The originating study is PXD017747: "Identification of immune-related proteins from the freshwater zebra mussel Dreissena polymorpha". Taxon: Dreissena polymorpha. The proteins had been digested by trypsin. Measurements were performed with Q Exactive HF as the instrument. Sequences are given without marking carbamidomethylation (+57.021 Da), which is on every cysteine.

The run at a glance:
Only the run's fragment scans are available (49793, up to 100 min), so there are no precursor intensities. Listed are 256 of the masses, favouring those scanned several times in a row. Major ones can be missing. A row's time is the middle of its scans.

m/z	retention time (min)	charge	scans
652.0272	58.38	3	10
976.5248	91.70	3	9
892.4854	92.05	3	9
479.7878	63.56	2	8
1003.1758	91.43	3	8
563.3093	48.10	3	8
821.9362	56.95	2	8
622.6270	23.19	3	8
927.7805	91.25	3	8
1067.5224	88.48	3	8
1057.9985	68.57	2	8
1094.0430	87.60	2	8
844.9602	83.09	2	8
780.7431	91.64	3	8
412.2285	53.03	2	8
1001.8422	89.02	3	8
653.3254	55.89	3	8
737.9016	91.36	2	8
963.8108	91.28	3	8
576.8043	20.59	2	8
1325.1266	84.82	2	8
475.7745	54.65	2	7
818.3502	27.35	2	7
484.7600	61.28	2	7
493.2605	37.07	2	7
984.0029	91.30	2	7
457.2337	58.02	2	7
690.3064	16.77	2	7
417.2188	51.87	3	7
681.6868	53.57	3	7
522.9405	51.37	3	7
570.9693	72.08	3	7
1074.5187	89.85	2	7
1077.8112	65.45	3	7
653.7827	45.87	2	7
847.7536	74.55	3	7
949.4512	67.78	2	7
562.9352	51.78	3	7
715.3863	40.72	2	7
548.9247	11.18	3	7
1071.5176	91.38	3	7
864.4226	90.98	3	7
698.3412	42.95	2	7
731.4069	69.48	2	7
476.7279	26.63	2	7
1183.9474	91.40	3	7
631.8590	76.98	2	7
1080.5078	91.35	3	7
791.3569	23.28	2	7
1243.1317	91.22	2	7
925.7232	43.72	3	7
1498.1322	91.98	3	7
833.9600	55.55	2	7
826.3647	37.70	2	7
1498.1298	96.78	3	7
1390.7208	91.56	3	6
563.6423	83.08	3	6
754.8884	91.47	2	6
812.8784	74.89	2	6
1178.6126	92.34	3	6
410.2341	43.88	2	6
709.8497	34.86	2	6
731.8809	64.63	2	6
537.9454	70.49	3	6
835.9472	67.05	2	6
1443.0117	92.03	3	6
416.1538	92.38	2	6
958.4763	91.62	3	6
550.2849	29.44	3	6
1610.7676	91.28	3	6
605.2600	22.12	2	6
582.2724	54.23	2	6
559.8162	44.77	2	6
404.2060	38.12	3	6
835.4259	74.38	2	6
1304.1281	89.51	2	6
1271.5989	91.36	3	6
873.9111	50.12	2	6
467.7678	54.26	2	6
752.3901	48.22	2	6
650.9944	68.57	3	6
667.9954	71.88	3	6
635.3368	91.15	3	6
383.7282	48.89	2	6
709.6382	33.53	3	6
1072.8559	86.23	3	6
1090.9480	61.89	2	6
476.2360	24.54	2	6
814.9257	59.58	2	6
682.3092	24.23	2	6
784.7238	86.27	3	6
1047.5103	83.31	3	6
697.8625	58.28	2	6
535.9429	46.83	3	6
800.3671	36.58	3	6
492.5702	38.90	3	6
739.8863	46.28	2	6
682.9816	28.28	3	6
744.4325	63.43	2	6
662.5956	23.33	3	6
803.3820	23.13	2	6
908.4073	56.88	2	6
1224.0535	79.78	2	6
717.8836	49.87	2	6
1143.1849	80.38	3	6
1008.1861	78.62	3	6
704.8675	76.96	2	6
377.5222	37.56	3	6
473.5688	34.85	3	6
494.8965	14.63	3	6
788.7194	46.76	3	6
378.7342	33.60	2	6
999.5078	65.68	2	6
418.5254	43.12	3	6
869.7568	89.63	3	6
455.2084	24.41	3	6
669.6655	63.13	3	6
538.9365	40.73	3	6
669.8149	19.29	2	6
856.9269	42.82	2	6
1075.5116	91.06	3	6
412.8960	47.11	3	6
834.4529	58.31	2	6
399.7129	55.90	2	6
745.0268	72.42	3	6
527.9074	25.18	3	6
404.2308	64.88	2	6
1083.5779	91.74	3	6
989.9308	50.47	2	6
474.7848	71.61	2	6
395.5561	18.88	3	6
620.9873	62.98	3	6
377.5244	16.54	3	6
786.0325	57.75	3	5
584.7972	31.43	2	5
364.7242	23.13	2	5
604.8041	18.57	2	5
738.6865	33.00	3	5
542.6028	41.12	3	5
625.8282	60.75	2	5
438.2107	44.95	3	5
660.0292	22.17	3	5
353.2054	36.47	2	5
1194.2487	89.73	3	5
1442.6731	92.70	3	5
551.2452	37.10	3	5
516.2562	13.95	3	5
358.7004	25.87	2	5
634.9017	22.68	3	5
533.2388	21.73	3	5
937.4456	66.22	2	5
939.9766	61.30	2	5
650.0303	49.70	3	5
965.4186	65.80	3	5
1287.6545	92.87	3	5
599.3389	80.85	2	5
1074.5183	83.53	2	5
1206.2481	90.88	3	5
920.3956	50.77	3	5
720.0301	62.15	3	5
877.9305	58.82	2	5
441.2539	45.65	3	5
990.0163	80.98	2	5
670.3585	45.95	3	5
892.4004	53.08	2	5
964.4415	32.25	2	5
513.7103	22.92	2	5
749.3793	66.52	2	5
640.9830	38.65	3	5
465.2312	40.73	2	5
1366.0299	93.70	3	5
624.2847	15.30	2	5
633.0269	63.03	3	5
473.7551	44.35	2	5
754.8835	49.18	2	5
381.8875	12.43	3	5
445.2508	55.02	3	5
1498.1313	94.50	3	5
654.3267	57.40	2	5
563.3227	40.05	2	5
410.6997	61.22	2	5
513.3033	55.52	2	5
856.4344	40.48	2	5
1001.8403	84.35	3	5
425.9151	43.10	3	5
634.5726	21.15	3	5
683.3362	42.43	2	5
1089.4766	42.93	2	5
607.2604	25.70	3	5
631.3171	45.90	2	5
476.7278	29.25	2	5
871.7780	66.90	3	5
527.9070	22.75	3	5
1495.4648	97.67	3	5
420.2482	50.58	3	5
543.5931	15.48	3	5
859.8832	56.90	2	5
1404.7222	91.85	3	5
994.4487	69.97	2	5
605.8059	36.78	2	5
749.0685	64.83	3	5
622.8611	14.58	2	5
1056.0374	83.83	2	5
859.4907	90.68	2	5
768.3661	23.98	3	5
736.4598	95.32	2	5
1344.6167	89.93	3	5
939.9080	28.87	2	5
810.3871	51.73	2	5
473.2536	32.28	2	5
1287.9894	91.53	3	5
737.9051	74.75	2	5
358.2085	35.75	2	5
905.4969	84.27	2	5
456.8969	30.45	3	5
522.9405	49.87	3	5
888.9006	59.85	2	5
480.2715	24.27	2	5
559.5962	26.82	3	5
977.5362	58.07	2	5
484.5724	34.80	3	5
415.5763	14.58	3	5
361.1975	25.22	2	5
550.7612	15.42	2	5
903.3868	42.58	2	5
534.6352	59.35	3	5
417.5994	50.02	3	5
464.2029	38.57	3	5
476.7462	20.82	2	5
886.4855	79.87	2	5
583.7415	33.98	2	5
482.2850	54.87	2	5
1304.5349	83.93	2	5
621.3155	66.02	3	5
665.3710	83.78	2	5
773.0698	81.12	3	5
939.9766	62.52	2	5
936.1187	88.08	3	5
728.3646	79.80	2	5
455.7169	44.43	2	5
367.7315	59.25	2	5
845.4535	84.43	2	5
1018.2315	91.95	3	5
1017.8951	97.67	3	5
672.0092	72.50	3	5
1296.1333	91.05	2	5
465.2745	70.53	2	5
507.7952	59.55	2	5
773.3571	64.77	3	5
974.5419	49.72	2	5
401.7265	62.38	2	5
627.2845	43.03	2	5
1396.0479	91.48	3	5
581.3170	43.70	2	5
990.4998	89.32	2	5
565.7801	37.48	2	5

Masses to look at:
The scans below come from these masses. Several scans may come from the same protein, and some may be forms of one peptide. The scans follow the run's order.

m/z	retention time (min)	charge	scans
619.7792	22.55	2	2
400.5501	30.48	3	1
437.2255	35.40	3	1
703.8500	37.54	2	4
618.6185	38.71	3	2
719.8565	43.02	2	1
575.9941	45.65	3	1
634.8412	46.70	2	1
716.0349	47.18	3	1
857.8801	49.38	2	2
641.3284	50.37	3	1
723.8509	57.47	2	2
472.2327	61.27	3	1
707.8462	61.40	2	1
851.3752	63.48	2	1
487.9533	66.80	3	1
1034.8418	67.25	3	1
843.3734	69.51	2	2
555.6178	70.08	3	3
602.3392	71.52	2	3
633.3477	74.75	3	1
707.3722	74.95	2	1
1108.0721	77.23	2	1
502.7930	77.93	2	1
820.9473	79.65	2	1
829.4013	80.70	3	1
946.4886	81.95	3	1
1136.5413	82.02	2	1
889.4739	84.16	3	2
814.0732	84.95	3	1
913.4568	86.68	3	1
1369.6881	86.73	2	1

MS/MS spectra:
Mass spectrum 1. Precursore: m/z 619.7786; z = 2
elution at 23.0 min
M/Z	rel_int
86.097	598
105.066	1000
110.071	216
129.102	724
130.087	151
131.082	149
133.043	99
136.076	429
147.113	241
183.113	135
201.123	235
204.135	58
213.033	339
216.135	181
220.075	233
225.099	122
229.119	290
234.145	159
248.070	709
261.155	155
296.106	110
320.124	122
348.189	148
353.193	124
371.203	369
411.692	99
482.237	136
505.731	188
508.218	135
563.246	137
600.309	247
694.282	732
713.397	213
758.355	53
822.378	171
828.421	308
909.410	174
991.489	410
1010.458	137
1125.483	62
Possible identities:
1. SCYDLTQHSK (99%)
From: glycine--tRNA ligase (DPMN_058679, A0A9D4C2M6)
What each peak is: 86.10 imm. L/I, 110.07 imm. H, 129.10 y1-H2O, 130.09 y1-NH3, 133.04 imm. C(cam), 136.08 imm. Y, 147.11 y1, 201.12 internal-DL-CO, 216.14 y2-H2O, 220.08 a2, 225.10 internal-HS, 229.12 internal-DL, 234.15 y2, 248.07 b2, 353.19 y3-H2O, 371.20 y3, 482.24 y4-NH3, 600.31 y5, 713.40 y6, 828.42 y7, 991.49 y8

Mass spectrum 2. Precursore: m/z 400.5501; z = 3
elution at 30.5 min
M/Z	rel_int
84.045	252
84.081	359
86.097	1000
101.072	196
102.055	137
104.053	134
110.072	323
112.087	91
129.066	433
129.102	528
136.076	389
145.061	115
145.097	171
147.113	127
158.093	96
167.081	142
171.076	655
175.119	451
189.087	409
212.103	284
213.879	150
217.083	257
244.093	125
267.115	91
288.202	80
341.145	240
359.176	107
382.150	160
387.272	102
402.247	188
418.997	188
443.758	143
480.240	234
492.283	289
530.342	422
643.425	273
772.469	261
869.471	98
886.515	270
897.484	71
Possible identities:
1. TDPNEIKNLR (99%)
From: Uncharacterized protein (DPMN_120487, A0A9D4GJW0)
What each peak is: 84.05 imm. E-H2O, 84.08 imm. K-NH3, 86.10 imm. L/I, 102.06 imm. E, 112.09 imm. R-NH3, 158.09 y1-NH3, 175.12 y1, 189.09 a2, 212.10 internal-PN, 217.08 b2, 244.09 internal-NE, 288.20 y2, 341.15 internal-PNE, 402.25 y3, 443.76 y7^2+, 492.28 y8^2+, 530.34 y4, 643.43 y5, 772.47 y6, 886.52 y7

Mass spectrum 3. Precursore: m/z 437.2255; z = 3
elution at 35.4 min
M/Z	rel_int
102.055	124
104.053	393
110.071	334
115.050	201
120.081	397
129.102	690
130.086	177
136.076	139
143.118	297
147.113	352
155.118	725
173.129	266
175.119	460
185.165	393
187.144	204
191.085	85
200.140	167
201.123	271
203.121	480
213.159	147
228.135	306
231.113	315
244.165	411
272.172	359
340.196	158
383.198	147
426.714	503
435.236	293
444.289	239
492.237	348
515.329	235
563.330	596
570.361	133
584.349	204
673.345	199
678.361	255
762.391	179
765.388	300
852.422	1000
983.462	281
Possible identities:
1. GGLVMSSDKYPR (99%)
From: Uncharacterized protein (DPMN_120487, A0A9D4GJW0)
What each peak is: 104.05 imm. M, 115.05 b2, 136.08 imm. Y, 175.12 y1, 185.17 internal-LV-CO, 200.14 a3, 213.16 internal-LV, 228.14 b3, 272.17 y2, 383.20 y6^2+, 426.71 y7^2+, 435.24 y3, 492.24 y8^2+, 563.33 y4, 678.36 y5, 765.39 y6, 852.42 y7, 983.46 y8

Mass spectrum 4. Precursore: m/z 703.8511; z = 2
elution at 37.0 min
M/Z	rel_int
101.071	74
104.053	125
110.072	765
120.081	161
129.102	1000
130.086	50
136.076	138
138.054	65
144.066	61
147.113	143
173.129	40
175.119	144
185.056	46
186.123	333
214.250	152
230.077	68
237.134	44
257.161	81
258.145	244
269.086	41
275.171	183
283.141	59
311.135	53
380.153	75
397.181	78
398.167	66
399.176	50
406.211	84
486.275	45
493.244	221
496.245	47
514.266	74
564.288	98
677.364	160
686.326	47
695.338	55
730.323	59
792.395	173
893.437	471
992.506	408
Possible identities:
1. DNGKVTDLASMQK (99%)
From: Phospholipase B-like (DPMN_083818, A0A9D4BIT9)
What each peak is: 101.07 imm. Q, 104.05 imm. M, 129.10 y1-H2O, 130.09 y1-NH3, 147.11 y1, 186.12 internal-GK, 230.08 b2, 257.16 y2-H2O, 258.15 y2-NH3, 269.09 b3-H2O, 275.17 y2, 397.18 b4-H2O, 398.17 b4-NH3, 406.21 y3, 493.24 y4, 496.25 b5-H2O, 514.27 b5, 677.36 y6, 695.34 prec-NH3^2+, 792.40 y7, 893.44 y8, 992.51 y9

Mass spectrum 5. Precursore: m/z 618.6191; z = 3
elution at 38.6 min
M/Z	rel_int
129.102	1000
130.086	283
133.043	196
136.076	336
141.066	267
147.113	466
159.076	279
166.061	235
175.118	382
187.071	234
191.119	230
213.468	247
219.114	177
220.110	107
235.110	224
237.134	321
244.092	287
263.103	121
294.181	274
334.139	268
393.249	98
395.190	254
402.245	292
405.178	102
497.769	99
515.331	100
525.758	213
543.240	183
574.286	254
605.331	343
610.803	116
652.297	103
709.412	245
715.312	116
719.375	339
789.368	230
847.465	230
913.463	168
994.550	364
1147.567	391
Possible identities:
1. ADFAAACPHNGHPDVFK (99%)
From: Phospholipase B-like (DPMN_083818, A0A9D4BIT9)
What each peak is: 129.10 y1-H2O, 130.09 y1-NH3, 133.04 imm. C(cam), 147.11 y1, 159.08 a2, 187.07 b2, 294.18 y2, 334.14 b3, 393.25 y3, 405.18 b4, 525.76 y9^2+, 543.24 internal-PHNGH, 574.29 y10^2+, 605.33 y5, 1147.57 y10

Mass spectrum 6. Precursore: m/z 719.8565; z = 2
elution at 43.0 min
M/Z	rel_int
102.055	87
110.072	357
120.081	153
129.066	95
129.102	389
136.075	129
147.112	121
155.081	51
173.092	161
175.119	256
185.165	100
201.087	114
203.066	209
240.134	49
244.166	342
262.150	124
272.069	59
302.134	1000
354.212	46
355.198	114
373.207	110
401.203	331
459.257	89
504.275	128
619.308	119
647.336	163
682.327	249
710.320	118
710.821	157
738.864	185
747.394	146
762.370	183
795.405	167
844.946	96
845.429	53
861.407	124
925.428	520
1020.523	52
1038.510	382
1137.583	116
Possible identities:
1. SDVVIYDSTSQPK (99%)
From: Uncharacterized protein (DPMN_186937, A0A9D4I708)
What each peak is: 129.10 y1-H2O, 136.08 imm. Y, 147.11 y1, 203.07 b2, 244.17 y2, 302.13 b3, 354.21 y3-H2O, 355.20 y3-NH3, 373.21 a4, 401.20 b4, 459.26 y4, 647.34 y6, 762.37 y7, 861.41 b8-H2O, 925.43 y8, 1038.51 y9, 1137.58 y10

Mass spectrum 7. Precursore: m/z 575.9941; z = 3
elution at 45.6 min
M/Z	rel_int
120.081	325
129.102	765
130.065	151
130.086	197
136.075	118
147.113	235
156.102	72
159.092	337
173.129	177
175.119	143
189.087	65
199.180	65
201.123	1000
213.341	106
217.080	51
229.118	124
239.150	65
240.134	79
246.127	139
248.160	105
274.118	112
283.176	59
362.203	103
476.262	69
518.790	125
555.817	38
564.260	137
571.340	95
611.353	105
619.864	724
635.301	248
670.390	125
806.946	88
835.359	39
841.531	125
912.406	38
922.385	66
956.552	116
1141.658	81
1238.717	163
Possible identities:
1. ISWTPGKDNLRPITK (99%)
From: Uncharacterized protein (DPMN_120487, A0A9D4GJW0)
What each peak is: 129.10 y1-H2O, 130.09 y1-NH3, 147.11 y1, 159.09 imm. W, 173.13 a2, 201.12 b2, 248.16 y2, 274.12 internal-SW, 283.18 internal-PGK, 571.34 y10^2+, 611.35 y11-NH3^2+, 619.86 y11^2+, 670.39 y12^2+, 806.95 y14^2+, 841.53 y7, 956.55 y8, 1141.66 y10, 1238.72 y11

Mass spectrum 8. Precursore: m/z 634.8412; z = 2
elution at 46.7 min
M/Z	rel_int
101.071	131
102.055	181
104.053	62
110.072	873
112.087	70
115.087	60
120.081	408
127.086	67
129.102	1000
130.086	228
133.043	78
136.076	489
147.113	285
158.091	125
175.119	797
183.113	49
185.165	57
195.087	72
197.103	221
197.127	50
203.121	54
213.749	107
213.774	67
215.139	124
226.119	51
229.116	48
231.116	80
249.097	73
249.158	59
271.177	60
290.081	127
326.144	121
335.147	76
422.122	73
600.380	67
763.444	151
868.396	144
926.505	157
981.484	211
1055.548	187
Possible identities:
1. GREYYQALLR (99%)
From: Uncharacterized protein (DPMN_162629, A0A9D4ERV6)
What each peak is: 101.07 imm. Q, 102.06 imm. E, 112.09 imm. R-NH3, 136.08 imm. Y, 158.09 y1-NH3, 175.12 y1, 197.10 b2-NH3, 271.18 y2-NH3, 326.14 b3-NH3, 600.38 y5, 763.44 y6, 868.40 b7, 926.51 y7, 981.48 b8, 1055.55 y8

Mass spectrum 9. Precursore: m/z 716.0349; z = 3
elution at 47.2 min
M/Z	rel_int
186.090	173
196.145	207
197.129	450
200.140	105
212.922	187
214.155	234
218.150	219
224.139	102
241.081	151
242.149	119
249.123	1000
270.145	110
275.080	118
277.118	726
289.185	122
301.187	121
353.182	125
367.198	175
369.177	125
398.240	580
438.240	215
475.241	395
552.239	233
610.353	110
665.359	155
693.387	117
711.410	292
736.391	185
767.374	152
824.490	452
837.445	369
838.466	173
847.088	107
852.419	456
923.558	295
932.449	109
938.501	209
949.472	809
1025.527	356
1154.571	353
Possible identities:
1. KPAEALTLVCNPPENNPPGK (90%)
From: Uncharacterized protein (DPMN_120487, A0A9D4GJW0)
What each peak is: 301.19 y3, 369.18 internal-PAEA, 398.24 y4, 475.24 y9^2+, 552.24 internal-PPENN, 610.35 b6, 693.39 b7-H2O, 711.41 b7, 824.49 b8, 852.42 y8, 923.56 b9, 932.45 y9-NH3, 949.47 y9

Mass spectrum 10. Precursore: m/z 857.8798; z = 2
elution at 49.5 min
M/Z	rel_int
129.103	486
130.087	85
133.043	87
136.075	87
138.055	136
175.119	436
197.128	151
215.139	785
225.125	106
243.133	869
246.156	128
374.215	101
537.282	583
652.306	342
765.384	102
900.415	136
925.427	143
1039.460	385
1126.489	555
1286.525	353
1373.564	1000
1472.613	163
Possible identities:
1. ELVSCSNCLDYQAR (99%)
From: serine--tRNA ligase (DPMN_004336, A0A9D4MSH3)
What each peak is: 133.04 imm. C(cam), 136.08 imm. Y, 175.12 y1, 215.14 a2, 225.13 b2-H2O, 243.13 b2, 246.16 y2, 374.22 y3, 537.28 y4, 652.31 y5, 765.38 y6, 925.43 y7, 1039.46 y8, 1126.49 y9, 1286.53 y10, 1373.56 y11, 1472.61 y12

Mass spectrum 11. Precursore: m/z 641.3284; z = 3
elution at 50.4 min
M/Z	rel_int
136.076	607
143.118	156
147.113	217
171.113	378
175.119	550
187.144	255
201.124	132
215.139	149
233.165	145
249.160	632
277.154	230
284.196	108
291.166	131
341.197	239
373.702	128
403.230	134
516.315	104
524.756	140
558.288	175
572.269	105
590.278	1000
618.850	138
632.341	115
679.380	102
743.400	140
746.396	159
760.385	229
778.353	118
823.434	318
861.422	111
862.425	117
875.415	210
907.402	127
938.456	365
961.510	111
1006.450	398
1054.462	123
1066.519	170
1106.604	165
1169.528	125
Possible identities:
1. VALFSGTLQM[Oxidation]DGKGPQEK (90%)
From: glycine--tRNA ligase (DPMN_058679, A0A9D4C2M6)
What each peak is: 143.12 a2, 147.11 y1, 171.11 b2, 284.20 b3, 558.29 y5, 743.40 y7

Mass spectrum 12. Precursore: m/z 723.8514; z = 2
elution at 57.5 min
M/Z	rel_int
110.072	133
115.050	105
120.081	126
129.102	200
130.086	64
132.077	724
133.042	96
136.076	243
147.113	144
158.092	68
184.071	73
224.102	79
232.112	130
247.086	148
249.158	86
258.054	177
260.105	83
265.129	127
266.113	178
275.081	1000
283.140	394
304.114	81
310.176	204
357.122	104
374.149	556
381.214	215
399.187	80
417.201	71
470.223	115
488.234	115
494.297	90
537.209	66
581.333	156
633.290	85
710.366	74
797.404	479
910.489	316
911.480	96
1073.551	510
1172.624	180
Possible identities:
1. NCVYISESLAYK (99%)
From: C-type lectin domain-containing protein (DPMN_099164, A0A9D4R706)
What each peak is: 129.10 y1-H2O, 130.09 y1-NH3, 133.04 imm. C(cam), 136.08 imm. Y, 147.11 y1, 232.11 internal-CV-CO, 247.09 a2, 258.05 b2-NH3, 260.11 internal-CV, 275.08 b2, 304.11 internal-SES, 310.18 y2, 357.12 b3-NH3, 374.15 b3, 381.21 y3, 494.30 y4, 537.21 b4, 581.33 y5, 710.37 y6, 797.40 y7, 910.49 y8, 1073.55 y9, 1172.62 y10

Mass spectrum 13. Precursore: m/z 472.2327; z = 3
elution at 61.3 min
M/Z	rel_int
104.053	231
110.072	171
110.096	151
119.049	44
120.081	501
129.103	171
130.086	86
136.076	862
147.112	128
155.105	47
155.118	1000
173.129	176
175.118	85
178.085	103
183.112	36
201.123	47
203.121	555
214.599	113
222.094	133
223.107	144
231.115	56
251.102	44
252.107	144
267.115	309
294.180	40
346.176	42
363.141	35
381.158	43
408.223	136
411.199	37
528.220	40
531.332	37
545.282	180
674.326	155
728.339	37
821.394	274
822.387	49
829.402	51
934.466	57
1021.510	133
Possible identities:
1. VMYSLFEHNFK (99%)
From: glycine--tRNA ligase (DPMN_058679, A0A9D4C2M6)
What each peak is: 104.05 imm. M, 110.07 imm. H, 120.08 imm. F, 129.10 y1-H2O, 130.09 y1-NH3, 136.08 imm. Y, 147.11 y1, 173.13 internal-SL-CO, 183.11 internal-SL-H2O, 201.12 internal-SL, 203.12 a2, 223.11 internal-YS-CO, 231.12 b2, 251.10 internal-YS, 252.11 internal-HN, 294.18 y2, 408.22 y3, 411.20 y6^2+, 528.22 internal-FEHN, 545.28 y4, 674.33 y5, 821.39 y6, 934.47 y7, 1021.51 y8

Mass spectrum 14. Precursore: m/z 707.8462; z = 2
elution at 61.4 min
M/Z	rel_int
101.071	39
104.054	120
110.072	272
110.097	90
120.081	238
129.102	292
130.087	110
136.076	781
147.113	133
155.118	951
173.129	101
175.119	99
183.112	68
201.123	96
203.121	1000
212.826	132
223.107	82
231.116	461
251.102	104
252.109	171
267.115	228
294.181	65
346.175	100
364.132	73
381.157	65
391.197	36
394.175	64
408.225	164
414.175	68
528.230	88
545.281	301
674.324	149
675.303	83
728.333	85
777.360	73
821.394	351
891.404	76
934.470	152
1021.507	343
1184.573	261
The same neutral mass as scan 13, in a different charge state and at about the same time. The peaks in common include that scan's y1, y2, y3, y4, y5, y6, y7 and y8.
Possible identities:
1. VMYSLFEHNFK (99%)
From: glycine--tRNA ligase (DPMN_058679, A0A9D4C2M6)
What each peak is: 104.05 imm. M, 110.07 imm. H, 120.08 imm. F, 129.10 y1-H2O, 130.09 y1-NH3, 136.08 imm. Y, 147.11 y1, 173.13 internal-SL-CO, 183.11 internal-SL-H2O, 201.12 internal-SL, 203.12 a2, 223.11 internal-YS-CO, 231.12 b2, 251.10 internal-YS, 252.11 internal-HN, 294.18 y2, 391.20 y3-NH3, 394.18 b3, 408.23 y3, 414.18 internal-FEH, 545.28 y4, 674.32 y5, 821.39 y6, 934.47 y7, 1021.51 y8, 1184.57 y9

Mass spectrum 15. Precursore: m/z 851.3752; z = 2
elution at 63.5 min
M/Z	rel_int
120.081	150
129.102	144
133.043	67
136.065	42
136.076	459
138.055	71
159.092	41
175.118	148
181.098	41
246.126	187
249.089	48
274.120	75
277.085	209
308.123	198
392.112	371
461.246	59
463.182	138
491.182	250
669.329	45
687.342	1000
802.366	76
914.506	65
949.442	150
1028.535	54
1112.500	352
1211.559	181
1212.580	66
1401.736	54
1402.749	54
Possible identities:
1. M[Oxidation]EDVVYFDPEGTAGR (99%)
From: Uncharacterized protein (DPMN_120487, A0A9D4GJW0)
What each peak is: 120.08 imm. F, 136.08 imm. Y, 175.12 y1, 249.09 a2, 277.09 b2, 392.11 b3, 461.25 y5, 463.18 a4, 491.18 b4, 669.33 y7-H2O, 687.34 y7, 802.37 y8, 949.44 y9, 1112.50 y10, 1211.56 y11

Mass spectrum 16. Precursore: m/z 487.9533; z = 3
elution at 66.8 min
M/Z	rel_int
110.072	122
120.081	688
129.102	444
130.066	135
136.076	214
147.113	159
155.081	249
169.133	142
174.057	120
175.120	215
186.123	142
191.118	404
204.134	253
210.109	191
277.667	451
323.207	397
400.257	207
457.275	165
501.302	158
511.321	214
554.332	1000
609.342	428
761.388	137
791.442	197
Possible identities:
1. KGIFYISVPGPVGK (99%)
From: Uncharacterized protein (DPMN_162629, A0A9D4ERV6)
What each peak is: 120.08 imm. F, 129.10 y1-H2O, 136.08 imm. Y, 147.11 y1, 155.08 internal-PG, 186.12 b2, 204.13 y2, 277.67 y6^2+, 400.26 y4, 457.28 y5, 554.33 y6, 609.34 b5, 791.44 b7-H2O

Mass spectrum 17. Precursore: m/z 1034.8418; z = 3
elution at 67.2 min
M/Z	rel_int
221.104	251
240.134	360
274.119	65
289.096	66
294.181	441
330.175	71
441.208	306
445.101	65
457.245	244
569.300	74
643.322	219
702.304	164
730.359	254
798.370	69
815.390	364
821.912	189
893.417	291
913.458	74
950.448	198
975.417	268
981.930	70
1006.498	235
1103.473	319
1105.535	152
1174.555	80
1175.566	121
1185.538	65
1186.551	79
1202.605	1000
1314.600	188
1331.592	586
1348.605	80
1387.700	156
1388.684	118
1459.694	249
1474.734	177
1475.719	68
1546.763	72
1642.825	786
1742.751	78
Possible identities: unassigned

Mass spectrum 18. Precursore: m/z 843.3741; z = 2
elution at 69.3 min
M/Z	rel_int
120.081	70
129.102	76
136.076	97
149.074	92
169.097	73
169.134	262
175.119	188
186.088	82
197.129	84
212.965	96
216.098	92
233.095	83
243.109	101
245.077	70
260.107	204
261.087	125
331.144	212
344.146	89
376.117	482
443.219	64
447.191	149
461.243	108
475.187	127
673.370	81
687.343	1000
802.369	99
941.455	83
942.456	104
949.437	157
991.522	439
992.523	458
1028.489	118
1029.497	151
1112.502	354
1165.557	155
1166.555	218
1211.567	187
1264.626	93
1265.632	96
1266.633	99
Compared with scan 15, this peptide measures about 16.00 Da lighter. Recurring here: that scan's y1, y5, y7, y8, y9, y10 and y11. Moved by the same mass: scan 15's b2 to 261.09, b3 to 376.12, b4 to 475.19.
Possible identities:
1. MEDVVYFDPEGTAGR (99%)
From: Uncharacterized protein (DPMN_120487, A0A9D4GJW0)
What each peak is: 120.08 imm. F, 136.08 imm. Y, 175.12 y1, 233.10 a2, 245.08 internal-ED, 261.09 b2, 344.15 internal-EDV, 376.12 b3, 447.19 a4, 461.24 y5, 475.19 b4, 687.34 y7, 802.37 y8, 949.44 y9, 1112.50 y10, 1211.57 y11

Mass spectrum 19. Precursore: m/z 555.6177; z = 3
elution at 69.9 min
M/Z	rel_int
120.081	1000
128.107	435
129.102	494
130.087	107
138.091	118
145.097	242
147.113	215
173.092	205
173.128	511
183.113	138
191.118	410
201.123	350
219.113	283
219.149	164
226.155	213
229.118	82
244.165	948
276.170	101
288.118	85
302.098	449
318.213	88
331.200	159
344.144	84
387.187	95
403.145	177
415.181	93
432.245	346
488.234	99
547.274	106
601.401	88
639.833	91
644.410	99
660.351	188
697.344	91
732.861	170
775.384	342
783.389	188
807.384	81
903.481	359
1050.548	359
Possible identities:
1. VTADDLFKDIDTSPK (75%)
What each peak is: 120.08 imm. F, 129.10 y1-H2O, 130.09 y1-NH3, 145.10 internal-TA-CO, 147.11 y1, 173.09 internal-TA, 173.13 a2, 183.11 b2-H2O, 201.12 b2, 226.16 y2-H2O, 229.12 internal-DL, 244.17 y2, 276.17 internal-FK, 288.12 internal-TAD, 302.10 internal-ADD, 331.20 y3, 344.14 internal-DDL, 387.19 b4, 403.15 internal-TADD, 415.18 internal-ADDL, 432.25 y4, 547.27 y5, 639.83 y11^2+, 660.35 y6, 697.34 y12^2+, 732.86 y13^2+, 775.38 y7, 783.39 y14^2+, 903.48 y8, 1050.55 y9

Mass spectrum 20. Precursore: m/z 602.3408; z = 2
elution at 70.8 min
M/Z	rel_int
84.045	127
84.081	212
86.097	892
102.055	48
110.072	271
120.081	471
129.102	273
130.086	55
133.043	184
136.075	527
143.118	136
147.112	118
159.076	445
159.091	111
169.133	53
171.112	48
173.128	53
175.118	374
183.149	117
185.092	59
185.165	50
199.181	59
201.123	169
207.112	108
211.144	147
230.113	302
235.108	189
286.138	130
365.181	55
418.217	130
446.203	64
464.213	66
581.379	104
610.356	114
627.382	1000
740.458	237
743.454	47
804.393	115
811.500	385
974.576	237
Possible identities:
1. TGAYAIPILER (99%)
From: RNA helicase (DPMN_150876, A0A9D4J6E5)
What each peak is: 84.05 imm. E-H2O, 86.10 imm. L/I, 102.06 imm. E, 136.08 imm. Y, 159.08 b2, 175.12 y1, 183.15 internal-IP-CO, 207.11 internal-AY-CO, 211.14 internal-IP, 230.11 b3, 235.11 internal-AY, 446.20 b5-H2O, 464.21 b5, 610.36 y5-NH3, 627.38 y5, 740.46 y6, 811.50 y7

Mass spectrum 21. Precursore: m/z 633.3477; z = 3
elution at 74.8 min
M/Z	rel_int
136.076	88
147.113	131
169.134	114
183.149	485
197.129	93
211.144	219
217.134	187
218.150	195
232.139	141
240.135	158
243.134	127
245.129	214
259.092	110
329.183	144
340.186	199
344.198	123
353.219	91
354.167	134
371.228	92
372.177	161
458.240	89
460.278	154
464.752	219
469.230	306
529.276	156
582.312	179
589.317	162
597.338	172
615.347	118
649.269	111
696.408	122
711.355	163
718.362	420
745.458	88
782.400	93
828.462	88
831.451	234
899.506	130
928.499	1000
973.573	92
Possible identities:
1. EKLPFVNAAPIEELEAK (99%)
From: serine--tRNA ligase (DPMN_004336, A0A9D4MSH3)
What each peak is: 147.11 y1, 183.15 internal-LP-CO, 211.14 internal-LP, 217.13 internal-PF-CO, 218.15 y2, 240.14 b2-H2O, 243.13 internal-IE, 245.13 internal-PF, 259.09 internal-EE, 329.18 y3-H2O, 340.19 internal-PIE, 344.20 internal-PFV, 353.22 b3-H2O, 354.17 internal-IEE-H2O, 371.23 b3, 372.18 internal-IEE, 458.24 internal-PFVN, 460.28 y4, 464.75 y8^2+, 469.23 internal-PIEE, 529.28 internal-PFVNA, 582.31 internal-PIEEL, 589.32 y5, 597.34 b5-H2O, 615.35 b5, 696.41 b6-H2O, 711.36 internal-PIEELE, 718.36 y6, 828.46 b7, 831.45 y7, 899.51 b8, 928.50 y8

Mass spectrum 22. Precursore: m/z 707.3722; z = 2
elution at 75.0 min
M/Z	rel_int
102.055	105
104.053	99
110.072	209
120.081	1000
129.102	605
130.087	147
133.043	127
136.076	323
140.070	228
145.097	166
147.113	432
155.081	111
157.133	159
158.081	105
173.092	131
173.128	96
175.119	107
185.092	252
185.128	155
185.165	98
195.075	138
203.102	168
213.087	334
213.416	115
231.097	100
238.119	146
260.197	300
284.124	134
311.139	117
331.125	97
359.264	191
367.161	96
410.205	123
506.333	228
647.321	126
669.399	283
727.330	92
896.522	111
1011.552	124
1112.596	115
Possible identities:
1. ETATDNIYFVLK (90%)
From: Uncharacterized protein (DPMN_162629, A0A9D4ERV6)
What each peak is: 102.06 a1, 120.08 imm. F, 129.10 y1-H2O, 130.09 y1-NH3, 136.08 imm. Y, 145.10 internal-TA-CO, 147.11 y1, 155.08 internal-TA-H2O, 173.09 internal-TA, 203.10 a2, 213.09 b2-H2O, 231.10 b2, 260.20 y2, 284.12 b3-H2O, 311.14 internal-YF, 331.13 internal-TDN, 359.26 y3, 410.21 internal-YFV, 506.33 y4, 669.40 y5, 727.33 b7-H2O, 896.52 y7, 1011.55 y8, 1112.60 y9

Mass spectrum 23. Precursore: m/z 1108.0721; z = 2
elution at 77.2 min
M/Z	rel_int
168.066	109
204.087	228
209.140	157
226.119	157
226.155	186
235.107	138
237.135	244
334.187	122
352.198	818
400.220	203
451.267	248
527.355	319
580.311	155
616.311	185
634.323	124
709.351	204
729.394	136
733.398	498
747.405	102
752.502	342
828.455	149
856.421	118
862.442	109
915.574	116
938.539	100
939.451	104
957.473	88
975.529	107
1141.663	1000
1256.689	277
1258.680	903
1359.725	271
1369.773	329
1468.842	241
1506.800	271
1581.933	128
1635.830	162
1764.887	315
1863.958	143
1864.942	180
Possible identities:
1. TIHVEEFTPSVIEPSFGIGR (90%)
From: glycine--tRNA ligase (DPMN_058679, A0A9D4C2M6)
What each peak is: 209.14 internal-HV-CO, 235.11 internal-SF, 237.14 internal-HV, 334.19 b3-H2O, 352.20 b3, 451.27 b4, 580.31 b5, 709.35 b6, 733.40 y7, 856.42 b7, 862.44 y8, 939.45 b8-H2O, 957.47 b8, 975.53 y9, 1258.68 y12, 1359.73 y13, 1506.80 y14, 1635.83 y15, 1764.89 y16, 1863.96 y17

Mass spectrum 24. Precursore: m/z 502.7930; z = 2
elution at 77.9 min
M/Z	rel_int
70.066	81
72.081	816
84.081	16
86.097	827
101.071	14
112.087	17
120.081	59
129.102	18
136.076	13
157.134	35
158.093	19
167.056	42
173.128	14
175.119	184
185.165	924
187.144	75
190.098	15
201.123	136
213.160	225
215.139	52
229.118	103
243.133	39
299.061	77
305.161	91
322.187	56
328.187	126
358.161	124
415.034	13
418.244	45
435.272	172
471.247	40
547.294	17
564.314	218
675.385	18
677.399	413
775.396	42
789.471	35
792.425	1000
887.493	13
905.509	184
Possible identities:
1. VLDIELFR (99%)
From: serine--tRNA ligase (DPMN_004336, A0A9D4MSH3)
What each peak is: 72.08 imm. V, 86.10 imm. L/I, 112.09 imm. R-NH3, 120.08 imm. F, 158.09 y1-NH3, 175.12 y1, 185.17 a2, 201.12 internal-LD-CO, 213.16 b2, 215.14 internal-IE-CO, 229.12 internal-LD, 243.13 internal-IE, 305.16 y2-NH3, 322.19 y2, 328.19 b3, 358.16 internal-DIE, 418.24 y3-NH3, 435.27 y3, 471.25 internal-LDIE, 564.31 y4, 677.40 y5, 775.40 y6-NH3, 792.43 y6, 887.49 y7-H2O, 905.51 y7

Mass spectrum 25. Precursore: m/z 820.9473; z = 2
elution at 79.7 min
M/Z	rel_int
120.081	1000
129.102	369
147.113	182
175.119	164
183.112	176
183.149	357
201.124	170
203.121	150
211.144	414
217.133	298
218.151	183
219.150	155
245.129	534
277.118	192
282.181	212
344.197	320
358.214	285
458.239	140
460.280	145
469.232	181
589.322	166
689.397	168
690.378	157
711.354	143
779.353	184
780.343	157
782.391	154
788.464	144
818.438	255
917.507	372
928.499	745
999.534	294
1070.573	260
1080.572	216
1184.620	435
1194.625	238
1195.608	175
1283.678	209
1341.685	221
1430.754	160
Against scan 21, this peptide measures about 257.14 Da lighter. The peaks in common include scan 21's y1, y2, y4, y5 and y8. Shifted by that mass: that scan's b5 to 358.21 (b3 here).
Possible identities:
1. LPFVNAAPIEELEAK (99%)
From: serine--tRNA ligase (DPMN_004336, A0A9D4MSH3)
What each peak is: 120.08 imm. F, 129.10 y1-H2O, 147.11 y1, 183.15 a2, 201.12 y2-NH3, 211.14 b2, 217.13 internal-PF-CO, 218.15 y2, 245.13 internal-PF, 282.18 internal-API, 344.20 internal-PFV, 358.21 b3, 458.24 internal-PFVN, 460.28 y4, 469.23 internal-PIEE, 589.32 y5, 711.35 internal-PIEELE, 928.50 y8, 999.53 y9, 1070.57 y10, 1184.62 y11, 1283.68 y12, 1430.75 y13
Probably co-isolated: VTVFNYVQTELTAR (2+), giving 175.12 y1, 690.38 y6, 818.44 y7, 917.51 y8, 1080.57 y9, 1341.69 y11

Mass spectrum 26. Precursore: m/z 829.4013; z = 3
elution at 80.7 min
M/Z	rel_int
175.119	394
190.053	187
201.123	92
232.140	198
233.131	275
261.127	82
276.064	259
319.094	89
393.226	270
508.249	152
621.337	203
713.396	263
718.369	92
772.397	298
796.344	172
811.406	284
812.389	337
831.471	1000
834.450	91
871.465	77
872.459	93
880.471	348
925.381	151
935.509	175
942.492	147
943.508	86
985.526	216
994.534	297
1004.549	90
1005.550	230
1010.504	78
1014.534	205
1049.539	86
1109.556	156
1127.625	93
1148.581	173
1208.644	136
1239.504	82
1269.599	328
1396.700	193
Possible identities:
1. NLHCDGVEGQEVVAM[Oxidation]LEEAITR (80%)
From: Phosphotransferase (DPMN_066705, A0A9D3YWT8), if the peptide is right
What each peak is: 175.12 y1, 718.37 y6, 772.40 y14-H2O^2+, 796.34 b7, 831.47 y7, 925.38 b8, 985.53 y9-CH4SO, 1049.54 y9, 1148.58 y10, 1239.50 b11

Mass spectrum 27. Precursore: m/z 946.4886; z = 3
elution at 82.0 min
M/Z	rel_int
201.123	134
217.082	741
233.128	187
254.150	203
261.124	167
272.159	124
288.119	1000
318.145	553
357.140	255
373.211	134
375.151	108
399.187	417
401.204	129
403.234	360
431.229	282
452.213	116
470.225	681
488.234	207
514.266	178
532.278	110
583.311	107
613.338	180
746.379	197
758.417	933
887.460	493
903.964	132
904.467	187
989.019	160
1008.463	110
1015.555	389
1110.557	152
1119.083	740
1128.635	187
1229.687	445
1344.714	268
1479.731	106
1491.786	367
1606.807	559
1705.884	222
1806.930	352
Possible identities:
1. TDAISIPYGITVDFDTLKEPNSATLR (99%)
From: glycine--tRNA ligase (DPMN_058679, A0A9D4C2M6)
What each peak is: 201.12 internal-IS, 217.08 b2, 233.13 internal-PY-CO, 254.15 internal-AIS-H2O, 261.12 internal-PY, 272.16 internal-AIS, 288.12 b3, 318.15 internal-PYG, 373.21 a4, 401.20 b4, 431.23 internal-IPYG, 470.23 b5-H2O, 488.23 b5, 532.28 internal-PYGIT, 583.31 b6-H2O, 758.42 y7, 887.46 y8, 903.96 y16^2+, 904.47 y16^2+ isotope, 989.02 y18^2+, 1015.56 y9, 1110.56 y20-NH3^2+, 1119.08 y20^2+, 1128.64 y10, 1229.69 y11, 1344.71 y12, 1491.79 y13, 1606.81 y14, 1705.88 y15, 1806.93 y16

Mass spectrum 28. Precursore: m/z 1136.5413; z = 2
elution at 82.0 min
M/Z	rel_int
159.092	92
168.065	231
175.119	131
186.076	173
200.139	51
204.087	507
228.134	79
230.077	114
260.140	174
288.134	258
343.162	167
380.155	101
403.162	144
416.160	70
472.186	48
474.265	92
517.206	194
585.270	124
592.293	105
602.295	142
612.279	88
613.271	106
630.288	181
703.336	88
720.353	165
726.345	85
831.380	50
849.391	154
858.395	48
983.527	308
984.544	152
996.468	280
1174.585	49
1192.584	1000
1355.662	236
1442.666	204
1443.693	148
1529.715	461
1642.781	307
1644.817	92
Possible identities:
1. TWDNILSSYPVFEQQESTK (99%)
From: a variant or close relative of glycine--tRNA ligase (DPMN_058679, A0A9D4C2M6)
What each peak is: 159.09 imm. W, 200.14 internal-NI-CO, 228.13 internal-NI, 230.08 internal-DN, 260.14 a2, 288.13 b2, 343.16 internal-DNI, 403.16 b3, 416.16 internal-WDN, 517.21 b4, 592.29 y5, 602.30 a5, 612.28 b5-H2O, 613.27 b5-NH3, 630.29 b5, 703.34 y6-NH3, 720.35 y6, 726.35 b6-NH3, 831.38 y7-H2O, 849.39 y7, 996.47 y8, 1174.59 y10-H2O, 1192.58 y10, 1355.66 y11, 1442.67 y12, 1529.72 y13, 1642.78 y14

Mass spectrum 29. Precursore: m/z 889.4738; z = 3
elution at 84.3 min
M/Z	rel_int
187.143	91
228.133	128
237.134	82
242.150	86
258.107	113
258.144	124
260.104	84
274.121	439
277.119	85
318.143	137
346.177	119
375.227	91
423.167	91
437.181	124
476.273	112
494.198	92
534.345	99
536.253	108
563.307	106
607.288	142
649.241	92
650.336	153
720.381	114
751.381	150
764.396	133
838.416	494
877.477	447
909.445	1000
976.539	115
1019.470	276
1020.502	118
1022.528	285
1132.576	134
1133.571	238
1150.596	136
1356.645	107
Possible identities:
1. HVVVVDDLVQTGGTLINCGEALVEK as its M+1 isotope (90%)
From: Phosphoribosyltransferase domain-containing protein (DPMN_158729, A0A9D4IQ24)
What each peak is: 237.13 b2, 258.11 internal-GEA, 258.14 y2-H2O, 375.23 y3, 534.35 b5, 764.40 b7, 877.48 b8, 976.54 b9, 1019.47 y9, 1132.58 y10, 1133.57 y10 isotope

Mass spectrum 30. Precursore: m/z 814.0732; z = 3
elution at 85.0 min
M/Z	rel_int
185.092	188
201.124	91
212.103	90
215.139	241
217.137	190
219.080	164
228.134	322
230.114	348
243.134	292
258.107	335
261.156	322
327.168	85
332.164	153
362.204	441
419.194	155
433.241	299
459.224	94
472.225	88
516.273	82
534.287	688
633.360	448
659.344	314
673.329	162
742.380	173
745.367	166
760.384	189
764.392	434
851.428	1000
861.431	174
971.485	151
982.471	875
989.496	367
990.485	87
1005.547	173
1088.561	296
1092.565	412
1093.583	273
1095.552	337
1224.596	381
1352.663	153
Possible identities: unknown

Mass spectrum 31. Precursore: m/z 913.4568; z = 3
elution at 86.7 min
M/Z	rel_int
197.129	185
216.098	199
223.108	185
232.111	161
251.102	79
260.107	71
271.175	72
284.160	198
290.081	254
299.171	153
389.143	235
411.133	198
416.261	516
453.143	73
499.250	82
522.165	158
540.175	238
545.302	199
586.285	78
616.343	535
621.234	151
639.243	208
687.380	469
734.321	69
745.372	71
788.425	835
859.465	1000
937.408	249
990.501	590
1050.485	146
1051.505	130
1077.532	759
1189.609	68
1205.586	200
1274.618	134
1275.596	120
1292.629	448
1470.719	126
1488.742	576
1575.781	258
Possible identities:
1. SYCEVLGGALLSPVSQSMATAAEGALR (99%)
From: C-type lectin domain-containing protein (DPMN_099164, A0A9D4R706)
What each peak is: 197.13 internal-PV, 216.10 internal-SQ, 223.11 a2, 251.10 b2, 271.18 y2-NH3, 284.16 internal-SPV, 290.08 internal-CE, 299.17 internal-LGGA, 411.13 b3, 416.26 y4, 453.14 internal-YCE, 499.25 internal-PVSQS, 522.17 b4-H2O, 540.18 b4, 545.30 y5, 616.34 y6, 621.23 b5-H2O, 639.24 b5, 687.38 y7, 734.32 b6-H2O, 788.43 y8, 859.47 y9, 937.41 b9, 990.50 y10, 1050.49 b10, 1077.53 y11, 1205.59 y12, 1274.62 y13-H2O, 1275.60 y13-NH3, 1292.63 y13, 1470.72 y15-H2O, 1488.74 y15, 1575.78 y16

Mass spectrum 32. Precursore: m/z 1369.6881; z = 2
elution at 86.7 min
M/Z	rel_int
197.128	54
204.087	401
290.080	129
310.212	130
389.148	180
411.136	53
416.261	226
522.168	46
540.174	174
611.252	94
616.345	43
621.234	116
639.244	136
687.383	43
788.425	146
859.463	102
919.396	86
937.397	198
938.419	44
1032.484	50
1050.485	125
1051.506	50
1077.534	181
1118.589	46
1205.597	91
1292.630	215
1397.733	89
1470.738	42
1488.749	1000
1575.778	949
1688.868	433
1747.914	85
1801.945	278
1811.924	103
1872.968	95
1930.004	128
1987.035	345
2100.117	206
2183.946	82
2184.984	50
Same neutral mass as scan 31, at another charge and at about the same time. The peaks in common include scan 31's y7, y8, y9, y11, y12, y13, y15 and y16.
Possible identities:
1. SYCEVLGGALLSPVSQSMATAAEGALR (90%)
From: C-type lectin domain-containing protein (DPMN_099164, A0A9D4R706)
What each peak is: 197.13 internal-PV, 290.08 internal-CE, 389.15 internal-CEV, 411.14 b3, 416.26 y4, 522.17 b4-H2O, 540.17 b4, 611.25 a5, 616.35 y6, 621.23 b5-H2O, 639.24 b5, 687.38 y7, 788.43 y8, 859.46 y9, 919.40 b9-H2O, 937.40 b9, 1032.48 b10-H2O, 1050.49 b10, 1077.53 y11, 1205.60 y12, 1292.63 y13, 1470.74 y15-H2O, 1488.75 y15, 1575.78 y16, 1688.87 y17, 1801.95 y18, 1872.97 y19, 1930.00 y20, 1987.04 y21, 2100.12 y22

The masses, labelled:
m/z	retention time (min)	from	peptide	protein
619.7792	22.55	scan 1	SCYDLTQHSK	glycine--tRNA ligase (A0A9D4C2M6)
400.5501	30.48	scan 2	TDPNEIKNLR	Uncharacterized protein (A0A9D4GJW0)
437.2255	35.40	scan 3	GGLVMSSDKYPR	Uncharacterized protein (A0A9D4GJW0)
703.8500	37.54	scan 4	DNGKVTDLASMQK	Phospholipase B-like (A0A9D4BIT9)
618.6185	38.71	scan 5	ADFAAACPHNGHPDVFK	Phospholipase B-like (A0A9D4BIT9)
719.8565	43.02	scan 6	SDVVIYDSTSQPK	Uncharacterized protein (A0A9D4I708)
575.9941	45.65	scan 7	ISWTPGKDNLRPITK	Uncharacterized protein (A0A9D4GJW0)
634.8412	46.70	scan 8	GREYYQALLR	Uncharacterized protein (A0A9D4ERV6)
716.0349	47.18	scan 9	KPAEALTLVCNPPENNPPGK	Uncharacterized protein (A0A9D4GJW0)
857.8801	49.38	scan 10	ELVSCSNCLDYQAR	serine--tRNA ligase (A0A9D4MSH3)
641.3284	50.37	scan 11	VALFSGTLQM[Oxidation]DGKGPQEK	glycine--tRNA ligase (A0A9D4C2M6)
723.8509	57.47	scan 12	NCVYISESLAYK	C-type lectin domain-containing protein (A0A9D4R706)
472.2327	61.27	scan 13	VMYSLFEHNFK	glycine--tRNA ligase (A0A9D4C2M6)
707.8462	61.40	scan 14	VMYSLFEHNFK	glycine--tRNA ligase (A0A9D4C2M6)
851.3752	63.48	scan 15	M[Oxidation]EDVVYFDPEGTAGR	Uncharacterized protein (A0A9D4GJW0)
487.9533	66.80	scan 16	KGIFYISVPGPVGK	Uncharacterized protein (A0A9D4ERV6)
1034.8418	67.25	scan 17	unknown	-
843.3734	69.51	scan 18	MEDVVYFDPEGTAGR	Uncharacterized protein (A0A9D4GJW0)
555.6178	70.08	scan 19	VTADDLFKDIDTSPK (uncertain)	-
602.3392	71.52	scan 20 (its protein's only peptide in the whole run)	TGAYAIPILER	RNA helicase (A0A9D4J6E5) (rests on one peptide)
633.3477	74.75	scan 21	EKLPFVNAAPIEELEAK	serine--tRNA ligase (A0A9D4MSH3)
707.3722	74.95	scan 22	ETATDNIYFVLK	Uncharacterized protein (A0A9D4ERV6)
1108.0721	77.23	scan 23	TIHVEEFTPSVIEPSFGIGR	glycine--tRNA ligase (A0A9D4C2M6)
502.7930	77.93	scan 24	VLDIELFR	serine--tRNA ligase (A0A9D4MSH3)
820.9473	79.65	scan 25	LPFVNAAPIEELEAK	serine--tRNA ligase (A0A9D4MSH3)
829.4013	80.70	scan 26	NLHCDGVEGQEVVAM[Oxidation]LEEAITR (uncertain)	Phosphotransferase (A0A9D3YWT8), if the peptide is right
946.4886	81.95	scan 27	TDAISIPYGITVDFDTLKEPNSATLR	glycine--tRNA ligase (A0A9D4C2M6)
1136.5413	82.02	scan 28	TWDNILSSYPVFEQQESTK	a variant or close relative of glycine--tRNA ligase (A0A9D4C2M6)
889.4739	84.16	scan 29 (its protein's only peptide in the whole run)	HVVVVDDLVQTGGTLINCGEALVEK as its M+1 isotope	Phosphoribosyltransferase domain-containing protein (A0A9D4IQ24) (rests on one peptide)
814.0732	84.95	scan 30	unknown	-
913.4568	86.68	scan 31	SYCEVLGGALLSPVSQSMATAAEGALR	C-type lectin domain-containing protein (A0A9D4R706)
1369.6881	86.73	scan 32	SYCEVLGGALLSPVSQSMATAAEGALR	C-type lectin domain-containing protein (A0A9D4R706)

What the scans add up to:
- Scans 1, 11, 13, 14, 23, 27 and 28: 6 peptides of glycine--tRNA ligase (DPMN_058679, A0A9D4C2M6) or of its close relatives.
- Scans 2, 3, 7, 9, 15 and 18: 5 peptides of Uncharacterized protein (DPMN_120487, A0A9D4GJW0). These scans cover residues 37-51, 152-171, 475-486, 555-564 and 642-656 of its 695 residues.
- Scans 4 and 5: 2 peptides of Phospholipase B-like (DPMN_083818, A0A9D4BIT9). These scans cover residues 413-425 and 512-528 of its 541 residues.
- Scans 8, 16 and 22: 3 peptides of Uncharacterized protein (DPMN_162629, A0A9D4ERV6). These scans cover residues 106-117, 146-155 and 268-281 of its 528 residues.
- Scans 10, 21, 24 and 25: 4 peptides of serine--tRNA ligase (DPMN_004336, A0A9D4MSH3). These scans cover residues 2-9, 391-404 and 465-481 of its 515 residues.
- Scans 12, 31 and 32: 2 peptides of C-type lectin domain-containing protein (DPMN_099164, A0A9D4R706). These scans cover residues 49-75 and 128-139 of its 200 residues.